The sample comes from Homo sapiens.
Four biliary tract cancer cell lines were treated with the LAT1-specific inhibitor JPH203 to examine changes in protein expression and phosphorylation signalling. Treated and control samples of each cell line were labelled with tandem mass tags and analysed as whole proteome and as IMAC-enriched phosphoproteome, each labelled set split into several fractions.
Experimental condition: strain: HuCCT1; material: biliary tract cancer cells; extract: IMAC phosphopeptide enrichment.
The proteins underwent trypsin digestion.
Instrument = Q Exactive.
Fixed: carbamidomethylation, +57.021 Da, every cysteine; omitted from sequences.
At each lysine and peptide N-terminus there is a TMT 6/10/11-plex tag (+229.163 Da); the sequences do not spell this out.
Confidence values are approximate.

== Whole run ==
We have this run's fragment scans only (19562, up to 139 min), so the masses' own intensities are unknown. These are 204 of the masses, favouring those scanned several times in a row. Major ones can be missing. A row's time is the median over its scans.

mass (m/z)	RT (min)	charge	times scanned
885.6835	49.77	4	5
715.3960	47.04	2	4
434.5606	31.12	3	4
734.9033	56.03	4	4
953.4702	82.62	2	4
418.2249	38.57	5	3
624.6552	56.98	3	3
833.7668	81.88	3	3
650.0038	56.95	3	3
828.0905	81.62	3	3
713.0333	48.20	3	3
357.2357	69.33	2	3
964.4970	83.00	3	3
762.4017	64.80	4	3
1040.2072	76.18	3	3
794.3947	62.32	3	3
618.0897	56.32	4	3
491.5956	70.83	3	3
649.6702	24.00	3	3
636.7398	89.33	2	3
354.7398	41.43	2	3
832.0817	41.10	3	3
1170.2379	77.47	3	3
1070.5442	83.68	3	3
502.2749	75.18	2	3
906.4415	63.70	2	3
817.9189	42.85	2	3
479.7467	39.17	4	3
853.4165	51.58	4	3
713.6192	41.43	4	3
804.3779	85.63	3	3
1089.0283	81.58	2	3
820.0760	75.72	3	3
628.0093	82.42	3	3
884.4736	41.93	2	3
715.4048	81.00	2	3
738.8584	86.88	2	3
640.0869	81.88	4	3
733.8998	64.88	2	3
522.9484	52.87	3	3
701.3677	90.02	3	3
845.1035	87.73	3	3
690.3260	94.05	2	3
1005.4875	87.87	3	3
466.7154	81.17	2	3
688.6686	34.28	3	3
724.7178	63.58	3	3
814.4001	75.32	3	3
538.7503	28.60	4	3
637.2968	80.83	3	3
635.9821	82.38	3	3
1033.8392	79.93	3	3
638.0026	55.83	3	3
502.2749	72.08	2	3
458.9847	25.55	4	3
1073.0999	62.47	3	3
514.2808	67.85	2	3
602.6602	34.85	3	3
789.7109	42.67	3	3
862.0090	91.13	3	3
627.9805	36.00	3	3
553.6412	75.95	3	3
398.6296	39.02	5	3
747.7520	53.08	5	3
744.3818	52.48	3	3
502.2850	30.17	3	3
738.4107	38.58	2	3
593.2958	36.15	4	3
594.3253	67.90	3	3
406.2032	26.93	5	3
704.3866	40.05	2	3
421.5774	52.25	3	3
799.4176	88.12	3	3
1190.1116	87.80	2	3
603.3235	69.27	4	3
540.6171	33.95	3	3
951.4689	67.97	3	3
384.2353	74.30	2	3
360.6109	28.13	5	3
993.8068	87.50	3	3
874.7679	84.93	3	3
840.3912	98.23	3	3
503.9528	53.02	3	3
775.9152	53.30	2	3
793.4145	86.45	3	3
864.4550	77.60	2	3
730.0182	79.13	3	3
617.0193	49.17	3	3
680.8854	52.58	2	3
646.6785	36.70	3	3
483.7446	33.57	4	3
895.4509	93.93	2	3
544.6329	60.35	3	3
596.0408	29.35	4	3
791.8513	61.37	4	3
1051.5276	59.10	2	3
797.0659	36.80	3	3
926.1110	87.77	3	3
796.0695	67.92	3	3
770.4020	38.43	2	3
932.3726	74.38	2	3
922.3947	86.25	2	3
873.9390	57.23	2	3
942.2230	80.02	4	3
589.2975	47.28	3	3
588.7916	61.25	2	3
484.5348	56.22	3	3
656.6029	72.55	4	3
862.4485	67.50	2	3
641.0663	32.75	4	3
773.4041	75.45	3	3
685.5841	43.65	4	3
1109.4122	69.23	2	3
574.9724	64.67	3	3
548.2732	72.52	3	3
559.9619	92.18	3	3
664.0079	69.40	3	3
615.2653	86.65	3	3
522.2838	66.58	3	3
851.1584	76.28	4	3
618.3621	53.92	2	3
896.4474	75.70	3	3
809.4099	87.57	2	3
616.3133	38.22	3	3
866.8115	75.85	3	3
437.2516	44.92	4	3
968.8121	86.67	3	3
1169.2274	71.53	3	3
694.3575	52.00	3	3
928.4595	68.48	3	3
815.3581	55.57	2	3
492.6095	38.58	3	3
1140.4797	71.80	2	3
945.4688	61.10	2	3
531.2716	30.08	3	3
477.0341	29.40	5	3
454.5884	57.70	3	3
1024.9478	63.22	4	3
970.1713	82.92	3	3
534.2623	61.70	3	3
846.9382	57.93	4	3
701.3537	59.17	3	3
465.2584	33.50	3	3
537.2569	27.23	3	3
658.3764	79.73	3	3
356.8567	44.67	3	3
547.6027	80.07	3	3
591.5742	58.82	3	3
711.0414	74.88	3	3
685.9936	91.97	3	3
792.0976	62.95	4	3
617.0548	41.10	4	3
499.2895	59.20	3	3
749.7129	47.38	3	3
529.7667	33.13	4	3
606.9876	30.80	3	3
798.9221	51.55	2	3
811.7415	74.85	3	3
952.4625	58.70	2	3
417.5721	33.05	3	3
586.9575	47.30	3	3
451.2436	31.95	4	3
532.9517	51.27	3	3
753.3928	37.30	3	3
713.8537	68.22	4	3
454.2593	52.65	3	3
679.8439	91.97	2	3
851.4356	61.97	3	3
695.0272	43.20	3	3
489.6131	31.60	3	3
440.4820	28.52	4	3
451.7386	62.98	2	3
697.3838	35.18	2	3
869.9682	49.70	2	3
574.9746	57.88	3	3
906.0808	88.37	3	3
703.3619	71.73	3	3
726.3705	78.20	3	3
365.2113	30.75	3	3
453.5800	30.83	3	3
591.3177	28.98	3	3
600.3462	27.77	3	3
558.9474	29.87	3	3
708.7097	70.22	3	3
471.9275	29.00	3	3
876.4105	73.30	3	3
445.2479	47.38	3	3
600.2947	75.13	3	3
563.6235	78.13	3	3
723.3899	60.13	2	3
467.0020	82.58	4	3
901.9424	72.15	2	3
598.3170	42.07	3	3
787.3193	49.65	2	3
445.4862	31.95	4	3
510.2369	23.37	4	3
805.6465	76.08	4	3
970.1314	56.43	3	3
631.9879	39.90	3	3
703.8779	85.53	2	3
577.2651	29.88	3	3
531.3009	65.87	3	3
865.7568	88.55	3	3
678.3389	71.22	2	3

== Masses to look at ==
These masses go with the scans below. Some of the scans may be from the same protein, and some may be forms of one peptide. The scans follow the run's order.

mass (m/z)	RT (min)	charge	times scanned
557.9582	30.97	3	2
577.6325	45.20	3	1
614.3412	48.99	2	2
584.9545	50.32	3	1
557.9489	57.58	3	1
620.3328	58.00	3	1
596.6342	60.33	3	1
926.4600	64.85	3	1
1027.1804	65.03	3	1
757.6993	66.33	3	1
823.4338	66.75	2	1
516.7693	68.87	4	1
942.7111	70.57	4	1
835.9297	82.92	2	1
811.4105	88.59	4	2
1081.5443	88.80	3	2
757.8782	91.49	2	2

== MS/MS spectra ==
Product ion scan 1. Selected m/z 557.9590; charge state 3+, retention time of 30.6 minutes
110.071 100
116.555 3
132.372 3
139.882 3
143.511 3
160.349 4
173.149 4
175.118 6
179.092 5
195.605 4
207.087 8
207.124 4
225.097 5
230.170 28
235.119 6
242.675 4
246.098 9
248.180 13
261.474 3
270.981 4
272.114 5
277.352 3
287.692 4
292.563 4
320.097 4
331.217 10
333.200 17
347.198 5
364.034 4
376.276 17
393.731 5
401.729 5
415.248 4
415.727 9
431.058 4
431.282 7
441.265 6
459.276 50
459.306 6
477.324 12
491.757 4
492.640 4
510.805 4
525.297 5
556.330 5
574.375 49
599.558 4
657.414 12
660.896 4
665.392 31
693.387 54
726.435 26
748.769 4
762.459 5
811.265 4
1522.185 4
Likeliest peptide: TQPHHST[Phospho]PTK (confidence 90%) or TQPHHS[Phospho]TPTK (confidence 10%)
From: General transcription factor 3C polypeptide 1 (GTF3C1, Q12789)
What each peak is, taking the likeliest candidate:
Imm-H 110.071
int HS-18 207.087
int PH-28 207.124
int HS 225.097
intact tag 230.170
int PH 235.119
y3(2+) 287.692
b1 331.217
b4(2+) 347.198
y1 376.276
b5(2+) 415.727
a2 431.282
b2-18 441.265
b2 459.276
y2 477.324
precursor-98(3+) 525.297
b3 556.330
y3 574.375
y4-98 657.414
a4 665.392
b4 693.387

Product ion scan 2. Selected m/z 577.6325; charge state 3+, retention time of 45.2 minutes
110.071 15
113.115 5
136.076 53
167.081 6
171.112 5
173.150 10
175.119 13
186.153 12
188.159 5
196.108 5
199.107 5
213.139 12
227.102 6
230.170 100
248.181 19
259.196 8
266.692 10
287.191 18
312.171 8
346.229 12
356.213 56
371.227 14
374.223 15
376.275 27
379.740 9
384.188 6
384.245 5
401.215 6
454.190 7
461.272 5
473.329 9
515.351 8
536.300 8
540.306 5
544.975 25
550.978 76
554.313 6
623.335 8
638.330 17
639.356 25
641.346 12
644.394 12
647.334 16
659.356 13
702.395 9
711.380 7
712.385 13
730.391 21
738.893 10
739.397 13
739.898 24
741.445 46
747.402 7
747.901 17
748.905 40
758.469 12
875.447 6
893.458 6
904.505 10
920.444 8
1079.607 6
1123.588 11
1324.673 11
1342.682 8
Likeliest peptide: GS[Phospho]PTSAYPERK (confidence 95%)
From: Protein FAM83H (FAM83H, Q6ZRV2)
What each peak is:
Imm-Y 136.076
intact tag 230.170
a1 259.196
y2(2+) 266.692
b1 287.191
b2-98 356.213
y4-17(2+) 371.227
y1 376.275
y4(2+) 379.740
b2 454.190
y5(2+) 461.272
y2-17 515.351
y7(2+) 540.306
precursor-98(3+) 544.975
b4-98 554.313
y9(2+) 639.356
b5-98 641.346
y3-17 644.394
b6-98 712.385
y4-17 741.445
y4 758.469
b7-98 875.447
y5-17 904.505
y7 1079.607

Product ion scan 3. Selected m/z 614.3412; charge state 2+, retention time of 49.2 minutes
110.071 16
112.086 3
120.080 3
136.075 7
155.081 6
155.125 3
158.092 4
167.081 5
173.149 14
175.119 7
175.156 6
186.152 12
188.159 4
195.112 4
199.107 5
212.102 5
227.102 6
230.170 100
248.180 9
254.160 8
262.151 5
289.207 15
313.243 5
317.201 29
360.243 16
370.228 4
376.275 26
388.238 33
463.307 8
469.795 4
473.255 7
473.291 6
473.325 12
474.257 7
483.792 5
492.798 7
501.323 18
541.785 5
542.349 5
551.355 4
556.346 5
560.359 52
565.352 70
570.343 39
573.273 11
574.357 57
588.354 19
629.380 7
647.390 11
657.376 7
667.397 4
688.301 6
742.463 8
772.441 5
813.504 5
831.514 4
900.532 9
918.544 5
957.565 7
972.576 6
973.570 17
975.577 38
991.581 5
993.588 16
Likeliest peptide: SALS[Phospho]PSK (confidence 99%)
From: E3 SUMO-protein ligase RanBP2 (RANBP2, P49792) (or a close relative)
What each peak is:
intact tag 230.170
a1 289.207
b1 317.201
a2 360.243
b2-18 370.228
y1 376.275
b2 388.238
y2 463.307
a3 473.325
b3 501.323
y3-18 542.349
y3 560.359
precursor-98(2+) 565.352
b4-98 570.343
y4-98 629.380
b5-98 667.397
y5-98 742.463
y6-98 813.504

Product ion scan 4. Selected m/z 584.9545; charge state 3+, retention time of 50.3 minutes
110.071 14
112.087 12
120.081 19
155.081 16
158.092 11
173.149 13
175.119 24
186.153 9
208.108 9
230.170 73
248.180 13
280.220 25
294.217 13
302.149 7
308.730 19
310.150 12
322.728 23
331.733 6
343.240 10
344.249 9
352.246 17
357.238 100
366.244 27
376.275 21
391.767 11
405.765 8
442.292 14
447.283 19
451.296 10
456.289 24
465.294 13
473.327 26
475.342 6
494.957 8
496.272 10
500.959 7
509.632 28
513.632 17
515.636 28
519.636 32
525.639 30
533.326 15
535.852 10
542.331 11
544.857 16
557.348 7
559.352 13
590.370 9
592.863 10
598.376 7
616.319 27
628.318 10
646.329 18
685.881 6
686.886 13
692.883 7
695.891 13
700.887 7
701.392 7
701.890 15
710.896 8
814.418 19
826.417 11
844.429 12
Likeliest peptide: KGS[Phospho]PTPGFST[Phospho]R (confidence 50%) or KGS[Phospho]PTPGFS[Phospho]TR (confidence 35%) or KGS[Phospho]PT[Phospho]PGFSTR (confidence 10%)
From: Protein FAM83H (FAM83H, Q6ZRV2)
What each peak is, taking the likeliest candidate:
Imm-R-17 112.087
Imm-F 120.081
y1-17 158.092
y1 175.119
intact tag 230.170
b1(2+) 294.217
int PGF 302.149
b2(2+) 322.728
b3-98(2+) 357.238
b4-98(2+) 405.765
b5-98(2+) 456.289
b5-18(2+) 496.272
b7-98(2+) 533.326
y6-98 646.329
y8-98 844.429

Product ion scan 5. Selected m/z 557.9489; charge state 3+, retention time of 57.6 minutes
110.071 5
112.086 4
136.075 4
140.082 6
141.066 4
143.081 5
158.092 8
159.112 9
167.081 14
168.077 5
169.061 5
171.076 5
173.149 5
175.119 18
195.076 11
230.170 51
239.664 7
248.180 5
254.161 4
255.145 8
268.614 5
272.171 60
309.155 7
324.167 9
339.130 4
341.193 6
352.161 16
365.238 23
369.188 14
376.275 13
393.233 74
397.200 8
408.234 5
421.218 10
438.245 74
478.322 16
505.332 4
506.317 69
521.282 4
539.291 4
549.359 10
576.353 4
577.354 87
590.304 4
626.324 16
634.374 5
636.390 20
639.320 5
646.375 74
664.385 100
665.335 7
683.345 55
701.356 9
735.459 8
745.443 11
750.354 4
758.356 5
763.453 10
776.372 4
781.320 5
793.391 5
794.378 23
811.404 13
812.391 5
Likeliest peptide: YIASVQGSTPS[Phospho]PR (confidence 99%)
From: E3 SUMO-protein ligase RanBP2 (RANBP2, P49792)
What each peak is:
Imm-R-17 112.086
Imm-Y 136.075
y1-17 158.092
y1 175.119
intact tag 230.170
y2-18 254.161
y2-17 255.145
y4(2+) 268.614
y2 272.171
y3-98 341.193
a1 365.238
b1 393.233
y4-98 438.245
a2 478.322
b2 506.317
y5-98 539.291
a3 549.359
b3 577.354
y6-98 626.324
a4 636.390
b4-18 646.375
b4 664.385
y7-98 683.345
a5 735.459
b5-18 745.443
b5 763.453
y7 781.320
y8-98 811.404

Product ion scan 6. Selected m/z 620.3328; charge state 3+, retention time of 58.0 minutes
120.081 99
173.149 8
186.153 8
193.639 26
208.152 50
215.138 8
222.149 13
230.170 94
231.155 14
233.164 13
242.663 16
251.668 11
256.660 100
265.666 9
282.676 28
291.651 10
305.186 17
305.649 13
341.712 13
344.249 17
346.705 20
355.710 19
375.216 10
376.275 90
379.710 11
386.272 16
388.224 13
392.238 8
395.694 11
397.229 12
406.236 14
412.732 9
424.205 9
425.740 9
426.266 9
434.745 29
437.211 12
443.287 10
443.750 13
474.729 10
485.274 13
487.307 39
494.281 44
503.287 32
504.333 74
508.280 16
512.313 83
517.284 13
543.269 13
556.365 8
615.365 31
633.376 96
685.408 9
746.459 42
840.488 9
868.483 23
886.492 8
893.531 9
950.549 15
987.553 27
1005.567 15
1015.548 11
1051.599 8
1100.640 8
Likeliest peptide: RGS[Phospho]PTTGFIEQK (confidence 99%)
From: Protein FAM83H (FAM83H, Q6ZRV2)
What each peak is:
Imm-F 120.081
b1(2+) 193.639
b2(2+) 222.149
intact tag 230.170
b3-98(2+) 256.660
b4-98(2+) 305.186
b3(2+) 305.649
b5-98(2+) 355.710
y1 376.275
b1 386.272
b5-18(2+) 395.694
b6-98(2+) 406.236
b2-17 426.266
b7-98(2+) 434.745
b7-18(2+) 474.729
y2-17 487.307
y2 504.333
b8-98(2+) 508.280
b3-98 512.313
y3-18 615.365
y3 633.376
y4 746.459
b7-98 868.483
y5 893.531
y6 950.549
b8-98 1015.548
y7 1051.599

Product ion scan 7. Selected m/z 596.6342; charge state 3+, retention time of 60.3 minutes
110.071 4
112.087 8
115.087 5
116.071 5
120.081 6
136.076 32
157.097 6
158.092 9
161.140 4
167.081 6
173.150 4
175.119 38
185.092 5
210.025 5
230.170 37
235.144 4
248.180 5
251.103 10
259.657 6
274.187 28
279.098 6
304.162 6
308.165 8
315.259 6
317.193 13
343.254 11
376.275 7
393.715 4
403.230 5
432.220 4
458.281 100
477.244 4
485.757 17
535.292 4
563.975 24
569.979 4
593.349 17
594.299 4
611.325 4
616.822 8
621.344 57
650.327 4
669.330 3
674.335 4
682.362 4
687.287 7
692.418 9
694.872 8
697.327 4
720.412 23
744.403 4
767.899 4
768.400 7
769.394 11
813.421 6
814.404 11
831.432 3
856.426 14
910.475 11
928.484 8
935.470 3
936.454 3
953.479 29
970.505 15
Likeliest peptide: LDYVPSSAS[Phospho]REVR (confidence 50%) or LDYVPSS[Phospho]ASREVR (confidence 40%) or LDYVPS[Phospho]SASREVR (confidence 10%)
From: Protein FAM83H (FAM83H, Q6ZRV2)
What each peak is, taking the likeliest candidate:
Imm-R-17 112.087
Imm-Y 136.076
int PS-28 157.097
y1-17 158.092
int PS-18 167.081
y1 175.119
int PS 185.092
intact tag 230.170
int DY-28 251.103
y2 274.187
int DY 279.098
a1 315.259
b1 343.254
y7-98(2+) 393.715
y3 403.230
b2 458.281
y9-98(2+) 485.757
y10-98(2+) 535.292
precursor-98(3+) 563.975
a3 593.349
y11-98(2+) 616.822
b3 621.344
y12-98(2+) 674.335
a4 692.418
b4 720.412
y9-98 970.505

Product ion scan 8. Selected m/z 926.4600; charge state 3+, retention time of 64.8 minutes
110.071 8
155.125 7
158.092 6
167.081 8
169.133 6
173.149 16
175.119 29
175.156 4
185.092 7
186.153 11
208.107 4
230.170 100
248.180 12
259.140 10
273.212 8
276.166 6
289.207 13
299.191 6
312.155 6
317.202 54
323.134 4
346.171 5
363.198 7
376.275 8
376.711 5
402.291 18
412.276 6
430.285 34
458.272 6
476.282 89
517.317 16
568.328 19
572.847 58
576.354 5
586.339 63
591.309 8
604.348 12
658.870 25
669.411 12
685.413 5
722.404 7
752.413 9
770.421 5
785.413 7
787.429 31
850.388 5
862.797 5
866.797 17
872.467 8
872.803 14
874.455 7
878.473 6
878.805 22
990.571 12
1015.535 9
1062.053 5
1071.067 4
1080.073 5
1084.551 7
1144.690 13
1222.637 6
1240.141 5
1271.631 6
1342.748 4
Likeliest peptide: SISSPS[Phospho]VSSETM[Oxidation]DKPVDLSTR (confidence 50%) or SISS[Phospho]PSVSSETM[Oxidation]DKPVDLSTR (confidence 30%) or SISSPSVS[Phospho]SETM[Oxidation]DKPVDLSTR (confidence 10%)
From: E3 SUMO-protein ligase RanBP2 (RANBP2, P49792)
What each peak is, taking the likeliest candidate:
y1-17 158.092
int SP-18 167.081
y1 175.119
int SP 185.092
intact tag 230.170
y2-17 259.140
y2 276.166
a1 289.207
int PVD 312.155
b1 317.202
y3-17 346.171
y3 363.198
a2 402.291
b2-18 412.276
b2 430.285
y4-18 458.272
y4 476.282
b3 517.317
y8(2+) 572.847
a4 576.354
b4-18 586.339
y5 591.309
b4 604.348
int DKPV 669.411
b6-98 770.421
y7 787.429
b6-18 850.388
y8 1144.690
y10-64 1342.748

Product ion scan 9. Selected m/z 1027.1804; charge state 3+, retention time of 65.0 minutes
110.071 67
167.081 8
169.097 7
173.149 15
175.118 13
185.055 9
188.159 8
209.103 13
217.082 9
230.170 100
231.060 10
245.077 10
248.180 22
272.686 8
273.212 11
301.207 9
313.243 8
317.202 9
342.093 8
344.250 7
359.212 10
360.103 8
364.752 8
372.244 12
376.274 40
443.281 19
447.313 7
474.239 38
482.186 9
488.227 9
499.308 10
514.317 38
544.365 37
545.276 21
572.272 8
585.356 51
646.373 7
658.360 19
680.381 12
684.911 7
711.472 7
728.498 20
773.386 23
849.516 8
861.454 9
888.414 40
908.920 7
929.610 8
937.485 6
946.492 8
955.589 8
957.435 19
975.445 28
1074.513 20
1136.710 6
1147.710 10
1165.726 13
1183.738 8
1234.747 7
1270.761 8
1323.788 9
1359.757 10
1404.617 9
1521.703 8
Likeliest peptide: EDALDDSVSSSSVHASPLASS[Phospho]PVRK (confidence 65%) or EDALDDSVSSSSVHAS[Phospho]PLASSPVRK (confidence 15%) or EDALDDSVSSSSVHASPLAS[Phospho]SPVRK (confidence 10%) or something else (confidence 10%)
From: E3 SUMO-protein ligase RanBP2 (RANBP2, P49792) (or a close relative)
What each peak is, taking the likeliest candidate:
Imm-H 110.071
int HA 209.103
intact tag 230.170
int DD 231.060
b1 359.212
y4(2+) 364.752
y1 376.274
b2 474.239
b3 545.276
b4 658.360
y4-17 711.472
y4 728.498
b5 773.386
b6 888.414
b16(2+) 908.920
y7-98 955.589
b7 975.445
b8 1074.513
y9-98 1165.726
y11-98 1323.788
b12-18 1404.617
b13 1521.703

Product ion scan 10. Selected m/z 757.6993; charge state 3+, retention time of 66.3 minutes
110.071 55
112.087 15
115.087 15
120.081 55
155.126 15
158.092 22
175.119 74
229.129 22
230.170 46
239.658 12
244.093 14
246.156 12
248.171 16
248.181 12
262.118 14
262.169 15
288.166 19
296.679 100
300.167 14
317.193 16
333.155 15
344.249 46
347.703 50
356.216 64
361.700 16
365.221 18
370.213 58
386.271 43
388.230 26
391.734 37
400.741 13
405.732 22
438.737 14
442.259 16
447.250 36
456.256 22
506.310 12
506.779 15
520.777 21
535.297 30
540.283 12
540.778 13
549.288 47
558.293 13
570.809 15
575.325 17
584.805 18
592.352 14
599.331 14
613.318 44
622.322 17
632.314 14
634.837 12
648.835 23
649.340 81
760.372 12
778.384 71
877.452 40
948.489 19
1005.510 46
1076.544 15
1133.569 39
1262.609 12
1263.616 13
Likeliest peptide: RHS[Phospho]FATEGAGAVENFAAAR (confidence 99%)
From: Protein FAM83H (FAM83H, Q6ZRV2)
What each peak is:
Imm-H 110.071
Imm-R-17 112.087
Imm-F 120.081
y1-17 158.092
y1 175.119
y2-17 229.129
intact tag 230.170
int EN 244.093
y2 246.156
int NF 262.118
b2(2+) 262.169
b3-98(2+) 296.679
y3-17 300.167
y3 317.193
int NFA 333.155
b4-98(2+) 370.213
b1 386.271
y4 388.230
b5-98(2+) 405.732
b6-98(2+) 456.256
b7-98(2+) 520.777
y5 535.297
b8-98(2+) 549.288
b9-98(2+) 584.805
b3-98 592.352
b10-98(2+) 613.318
y6-17 632.314
b11-98(2+) 648.835
y6 649.340
y7-18 760.372
y7 778.384
y8 877.452
y9 948.489
y10 1005.510
y11 1076.544
y12 1133.569
y13 1262.609
y13 iso1 1263.616

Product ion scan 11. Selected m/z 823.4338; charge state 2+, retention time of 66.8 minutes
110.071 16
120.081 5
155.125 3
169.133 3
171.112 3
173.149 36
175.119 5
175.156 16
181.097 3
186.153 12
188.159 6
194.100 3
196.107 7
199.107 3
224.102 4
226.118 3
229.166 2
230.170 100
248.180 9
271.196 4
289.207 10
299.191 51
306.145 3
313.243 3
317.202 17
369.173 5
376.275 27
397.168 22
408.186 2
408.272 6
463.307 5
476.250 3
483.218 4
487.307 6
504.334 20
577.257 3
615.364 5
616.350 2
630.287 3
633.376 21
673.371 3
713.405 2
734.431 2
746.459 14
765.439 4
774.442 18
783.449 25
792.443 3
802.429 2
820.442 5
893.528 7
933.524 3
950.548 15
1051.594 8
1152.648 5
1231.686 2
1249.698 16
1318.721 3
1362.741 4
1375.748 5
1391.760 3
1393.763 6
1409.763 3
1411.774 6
Against scan 6, the neutral mass is about 213.12 Da lighter. The peaks in common include scan 6's y1, y2, y3, y4, y5, y6 and y7.
Likeliest peptide: S[Phospho]PTTGFIEQK (confidence 99%)
From: Protein FAM83H (FAM83H, Q6ZRV2)
What each peak is:
Imm-F 120.081
intact tag 230.170
int TGF 306.145
a1 369.173
y1 376.275
b1 397.168
y2-17 487.307
y2 504.334
b3-18 577.257
y3-18 615.364
y3-17 616.350
y3 633.376
y4 746.459
precursor-98(2+) 774.442
b6-98 802.429
y5 893.528
y6-17 933.524
y6 950.548
y7 1051.594
y8 1152.648
y9-18 1231.686
y9 1249.698

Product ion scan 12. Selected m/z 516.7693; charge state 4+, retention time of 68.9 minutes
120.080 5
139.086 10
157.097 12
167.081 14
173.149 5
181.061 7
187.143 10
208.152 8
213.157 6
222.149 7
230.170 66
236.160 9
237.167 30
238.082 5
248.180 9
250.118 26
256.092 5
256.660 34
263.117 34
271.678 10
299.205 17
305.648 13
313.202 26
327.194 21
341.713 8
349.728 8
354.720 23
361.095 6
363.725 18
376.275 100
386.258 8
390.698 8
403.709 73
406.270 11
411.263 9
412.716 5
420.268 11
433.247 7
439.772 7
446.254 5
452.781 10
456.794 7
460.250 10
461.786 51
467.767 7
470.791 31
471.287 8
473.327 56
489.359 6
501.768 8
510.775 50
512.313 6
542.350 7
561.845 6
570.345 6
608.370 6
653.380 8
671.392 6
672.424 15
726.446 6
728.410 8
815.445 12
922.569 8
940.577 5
Likeliest peptide: RGS[Phospho]LTLTISGES[Phospho]PK (confidence 98%)
From: Protein FAM83H (FAM83H, Q6ZRV2)
What each peak is:
b2(2+) 222.149
intact tag 230.170
y2(2+) 237.167
b3-98(2+) 256.660
y3-98(2+) 271.678
b3(2+) 305.648
b4-98(2+) 313.202
b5-98(2+) 363.725
y1 376.275
b5-18(2+) 403.709
b5(2+) 412.716
b6-98(2+) 420.268
b6-18(2+) 460.250
b7-98(2+) 470.791
y2 473.327
b7-18(2+) 510.775
b3-98 512.313
y3-98 542.350
y4-98 671.392
b5-98 726.446
y5-98 728.410
y6-98 815.445
b7-98 940.577

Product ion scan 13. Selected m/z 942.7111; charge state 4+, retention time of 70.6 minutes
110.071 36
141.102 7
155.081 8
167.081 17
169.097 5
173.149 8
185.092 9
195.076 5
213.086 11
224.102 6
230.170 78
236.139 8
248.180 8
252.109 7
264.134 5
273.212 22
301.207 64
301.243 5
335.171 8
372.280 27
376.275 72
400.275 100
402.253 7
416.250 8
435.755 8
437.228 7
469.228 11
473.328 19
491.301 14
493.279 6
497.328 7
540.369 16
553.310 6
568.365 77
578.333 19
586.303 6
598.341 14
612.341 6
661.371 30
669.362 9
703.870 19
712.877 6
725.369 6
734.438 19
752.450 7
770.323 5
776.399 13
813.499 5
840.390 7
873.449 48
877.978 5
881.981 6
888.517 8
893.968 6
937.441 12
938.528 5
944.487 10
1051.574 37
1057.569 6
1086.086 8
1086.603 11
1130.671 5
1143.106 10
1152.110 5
Likeliest peptide: AVPAPS[Phospho]PGPTHNS[Phospho]PELGRPPAAGVLAPDM[Oxidation]SDK (confidence 85%) or AVPAPSPGPT[Phospho]HNS[Phospho]PELGRPPAAGVLAPDM[Oxidation]SDK (confidence 5%)
From: Protein FAM83H (FAM83H, Q6ZRV2)
What each peak is, taking the likeliest candidate:
Imm-H 110.071
int PA-28 141.102
int PG 155.081
int PA 169.097
int PD-28 185.092
int PD 213.086
intact tag 230.170
int HN 252.109
a1 273.212
b1 301.207
a2 372.280
y1 376.275
b2 400.275
y6-64(2+) 437.228
y6(2+) 469.228
y2 491.301
int PPAAGV 493.279
b3 497.328
a4 540.369
int PELGR 553.310
b4 568.365
y3 578.333
b11-98(2+) 612.341
y4-64 661.371
b12-98(2+) 669.362
y4 725.369
b6-98 734.438
y5-64 776.399
y5 840.390
y6-64 873.449
b8-98 888.517
y6 937.441
y7-64 944.487
y8-64 1057.569
b10-98 1086.603

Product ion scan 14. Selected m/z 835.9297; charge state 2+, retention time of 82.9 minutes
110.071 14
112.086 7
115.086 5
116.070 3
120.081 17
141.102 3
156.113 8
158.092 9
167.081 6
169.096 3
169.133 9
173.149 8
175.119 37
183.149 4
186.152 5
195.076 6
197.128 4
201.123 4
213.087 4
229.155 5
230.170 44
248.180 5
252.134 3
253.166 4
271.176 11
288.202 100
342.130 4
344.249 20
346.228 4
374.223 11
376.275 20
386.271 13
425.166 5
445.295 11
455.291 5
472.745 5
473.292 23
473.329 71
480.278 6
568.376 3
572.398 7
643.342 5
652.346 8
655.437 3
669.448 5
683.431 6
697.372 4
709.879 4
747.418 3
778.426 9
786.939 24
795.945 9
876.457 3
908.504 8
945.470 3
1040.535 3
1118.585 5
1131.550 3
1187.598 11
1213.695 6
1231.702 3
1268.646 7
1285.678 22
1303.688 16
Likeliest peptide: RS[Phospho]LESCLLDLR (confidence 99%)
From: Protein FAM83H (FAM83H, Q6ZRV2)
What each peak is:
Imm-R-17 112.086
y1-17 158.092
y1 175.119
intact tag 230.170
y2-17 271.176
y2 288.202
b1 386.271
b2-98 455.291
b6-98(2+) 472.745
b3-98 568.376
b9-98(2+) 643.342
precursor-98(2+) 786.939
y7 876.457
y9 1118.585
y10-98 1187.598
b9-98 1285.678

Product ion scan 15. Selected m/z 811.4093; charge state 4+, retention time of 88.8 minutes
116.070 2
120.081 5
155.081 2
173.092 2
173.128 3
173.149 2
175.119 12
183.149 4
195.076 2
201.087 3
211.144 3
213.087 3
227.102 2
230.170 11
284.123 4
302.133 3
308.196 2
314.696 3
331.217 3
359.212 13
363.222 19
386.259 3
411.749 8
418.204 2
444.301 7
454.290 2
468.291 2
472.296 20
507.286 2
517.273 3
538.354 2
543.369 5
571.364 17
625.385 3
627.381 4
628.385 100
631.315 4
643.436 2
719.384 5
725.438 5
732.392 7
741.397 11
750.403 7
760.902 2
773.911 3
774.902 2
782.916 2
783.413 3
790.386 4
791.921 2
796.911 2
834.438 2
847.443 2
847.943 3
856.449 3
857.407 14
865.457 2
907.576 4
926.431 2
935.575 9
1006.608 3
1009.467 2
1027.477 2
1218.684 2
Likeliest peptide: ELVGPPLAET[Phospho]VFTPKTS[Phospho]PENVQDR (confidence 90%)
From: E3 SUMO-protein ligase RanBP2 (RANBP2, P49792)
What each peak is:
Imm-F 120.081
int GP 155.081
int AE-28 173.092
y1 175.119
int PL-28 183.149
int AE 201.087
int PL 211.144
int PE 227.102
intact tag 230.170
int PPL 308.196
a1 331.217
b1 359.212
y3 418.204
a2 444.301
b2-18 454.290
b2 472.296
y4 517.273
a3 543.369
b3 571.364
b4 628.385
y5 631.315
b5 725.438
y11-98(2+) 741.397
y11(2+) 790.386
y12-98(2+) 791.921
y7 857.407
y13-98(2+) 865.457
a7 907.576
y8-98 926.431
b7 935.575
b8 1006.608
y9-98 1027.477
b10-98 1218.684

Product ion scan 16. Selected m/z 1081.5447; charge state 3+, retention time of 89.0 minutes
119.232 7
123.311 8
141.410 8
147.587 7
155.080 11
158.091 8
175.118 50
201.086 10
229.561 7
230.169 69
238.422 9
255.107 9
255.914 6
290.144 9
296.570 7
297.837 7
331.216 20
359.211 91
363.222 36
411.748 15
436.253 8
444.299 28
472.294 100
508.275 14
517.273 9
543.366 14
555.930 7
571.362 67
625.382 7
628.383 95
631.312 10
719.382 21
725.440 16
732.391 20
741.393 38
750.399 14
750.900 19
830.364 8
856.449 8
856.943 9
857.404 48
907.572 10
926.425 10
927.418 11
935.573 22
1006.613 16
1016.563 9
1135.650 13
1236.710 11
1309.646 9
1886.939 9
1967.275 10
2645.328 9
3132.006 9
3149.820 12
The same neutral mass as scan 15, in a different charge state and at about the same time. A modification may sit on another residue here, which would move the fragments between the two sites. Shared peaks include that scan's b4, b5, b7, b8, y1, y4, y5 and y7.
Likeliest peptide: ELVGPPLAETVFT[Phospho]PKTS[Phospho]PENVQDR (confidence 85%) or ELVGPPLAETVFTPKT[Phospho]S[Phospho]PENVQDR (confidence 5%)
From: E3 SUMO-protein ligase RanBP2 (RANBP2, P49792)
What each peak is, taking the likeliest candidate:
int GP 155.080
y1-17 158.091
y1 175.118
int AE 201.086
intact tag 230.169
y2 290.144
a1 331.216
b1 359.211
a2 444.299
b2 472.294
int PPLAE 508.275
y4 517.273
a3 543.366
b3 571.362
b4 628.383
y5 631.312
b5 725.440
y11-98(2+) 741.393
y7 857.404
a7 907.572
y8-98 926.425
b7 935.573
b8 1006.613
b9 1135.650

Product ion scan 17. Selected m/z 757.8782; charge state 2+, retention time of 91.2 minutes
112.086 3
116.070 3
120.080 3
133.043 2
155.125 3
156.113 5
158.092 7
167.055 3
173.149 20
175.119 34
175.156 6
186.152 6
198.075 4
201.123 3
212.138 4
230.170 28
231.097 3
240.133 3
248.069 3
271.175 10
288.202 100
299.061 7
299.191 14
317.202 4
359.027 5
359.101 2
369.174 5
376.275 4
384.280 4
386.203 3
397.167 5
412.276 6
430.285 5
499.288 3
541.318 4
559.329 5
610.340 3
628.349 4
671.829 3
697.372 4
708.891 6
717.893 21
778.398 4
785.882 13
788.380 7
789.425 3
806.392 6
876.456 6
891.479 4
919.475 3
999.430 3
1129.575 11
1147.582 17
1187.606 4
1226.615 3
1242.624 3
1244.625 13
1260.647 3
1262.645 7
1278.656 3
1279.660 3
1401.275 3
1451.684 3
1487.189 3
Relative to scan 14, this peptide measures about 156.10 Da lighter. Shared peaks include that scan's y1, y2 and y7.
Likeliest peptide: S[Phospho]LESCLLDLR (confidence 85%) or SLES[Phospho]CLLDLR (confidence 15%)
From: Protein FAM83H (FAM83H, Q6ZRV2)
What each peak is, taking the likeliest candidate:
Imm-R-17 112.086
Imm-C(cam) 133.043
y1-17 158.092
y1 175.119
intact tag 230.170
int SC 248.069
y2-17 271.175
y2 288.202
a1 369.174
y3-17 386.203
b1 397.167
b2-98 412.276
y4-17 499.288
b3-98 541.318
b4-98 628.349
precursor-98(2+) 708.891
b5-98 788.380
y6 789.425
y7 876.456
b6 999.430
b8-98 1129.575

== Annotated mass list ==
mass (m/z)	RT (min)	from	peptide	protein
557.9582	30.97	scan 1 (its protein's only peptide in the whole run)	TQPHHST[Phospho]PTK (site uncertain)	GTF3C1 (rests on one peptide)
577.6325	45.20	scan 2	GS[Phospho]PTSAYPERK	FAM83H
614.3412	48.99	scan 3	SALS[Phospho]PSK	RANBP2 (or a close relative)
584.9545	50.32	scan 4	KGS[Phospho]PTPGFST[Phospho]R (site uncertain)	FAM83H
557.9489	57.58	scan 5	YIASVQGSTPS[Phospho]PR	RANBP2
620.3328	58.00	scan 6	RGS[Phospho]PTTGFIEQK	FAM83H
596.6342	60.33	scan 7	LDYVPSSAS[Phospho]REVR (site uncertain)	FAM83H
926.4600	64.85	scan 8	SISSPS[Phospho]VSSETM[Oxidation]DKPVDLSTR (site uncertain)	RANBP2
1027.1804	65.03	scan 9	EDALDDSVSSSSVHASPLASS[Phospho]PVRK (site uncertain)	RANBP2 (or a close relative)
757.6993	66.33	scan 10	RHS[Phospho]FATEGAGAVENFAAAR	FAM83H
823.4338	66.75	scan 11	S[Phospho]PTTGFIEQK	FAM83H
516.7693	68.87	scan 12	RGS[Phospho]LTLTISGES[Phospho]PK	FAM83H
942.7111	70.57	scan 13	AVPAPS[Phospho]PGPTHNS[Phospho]PELGRPPAAGVLAPDM[Oxidation]SDK (site uncertain)	FAM83H
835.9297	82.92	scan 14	RS[Phospho]LESCLLDLR	FAM83H
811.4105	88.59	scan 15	ELVGPPLAET[Phospho]VFTPKTS[Phospho]PENVQDR	RANBP2
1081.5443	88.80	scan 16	ELVGPPLAETVFT[Phospho]PKTS[Phospho]PENVQDR (site uncertain)	RANBP2
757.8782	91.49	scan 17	S[Phospho]LESCLLDLR (site uncertain)	FAM83H

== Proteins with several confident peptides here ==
- Scans 2, 4, 6, 7, 10, 11, 12, 13, 14 and 17: 10 peptides of Protein FAM83H (FAM83H, Q6ZRV2). These scans cover residues 409-427, 508-520, 784-794, 869-901, 934-947 and 1056-1087 of its 1179 residues.
- Scans 3, 5, 8, 9, 15 and 16: 5 peptides of E3 SUMO-protein ligase RanBP2 (RANBP2, P49792). These scans cover residues 11-23, 1384-1407, 2231-2255, 2273-2279 and 2802-2822 of its 3224 residues. 2 of the peptides could also come from a close relative.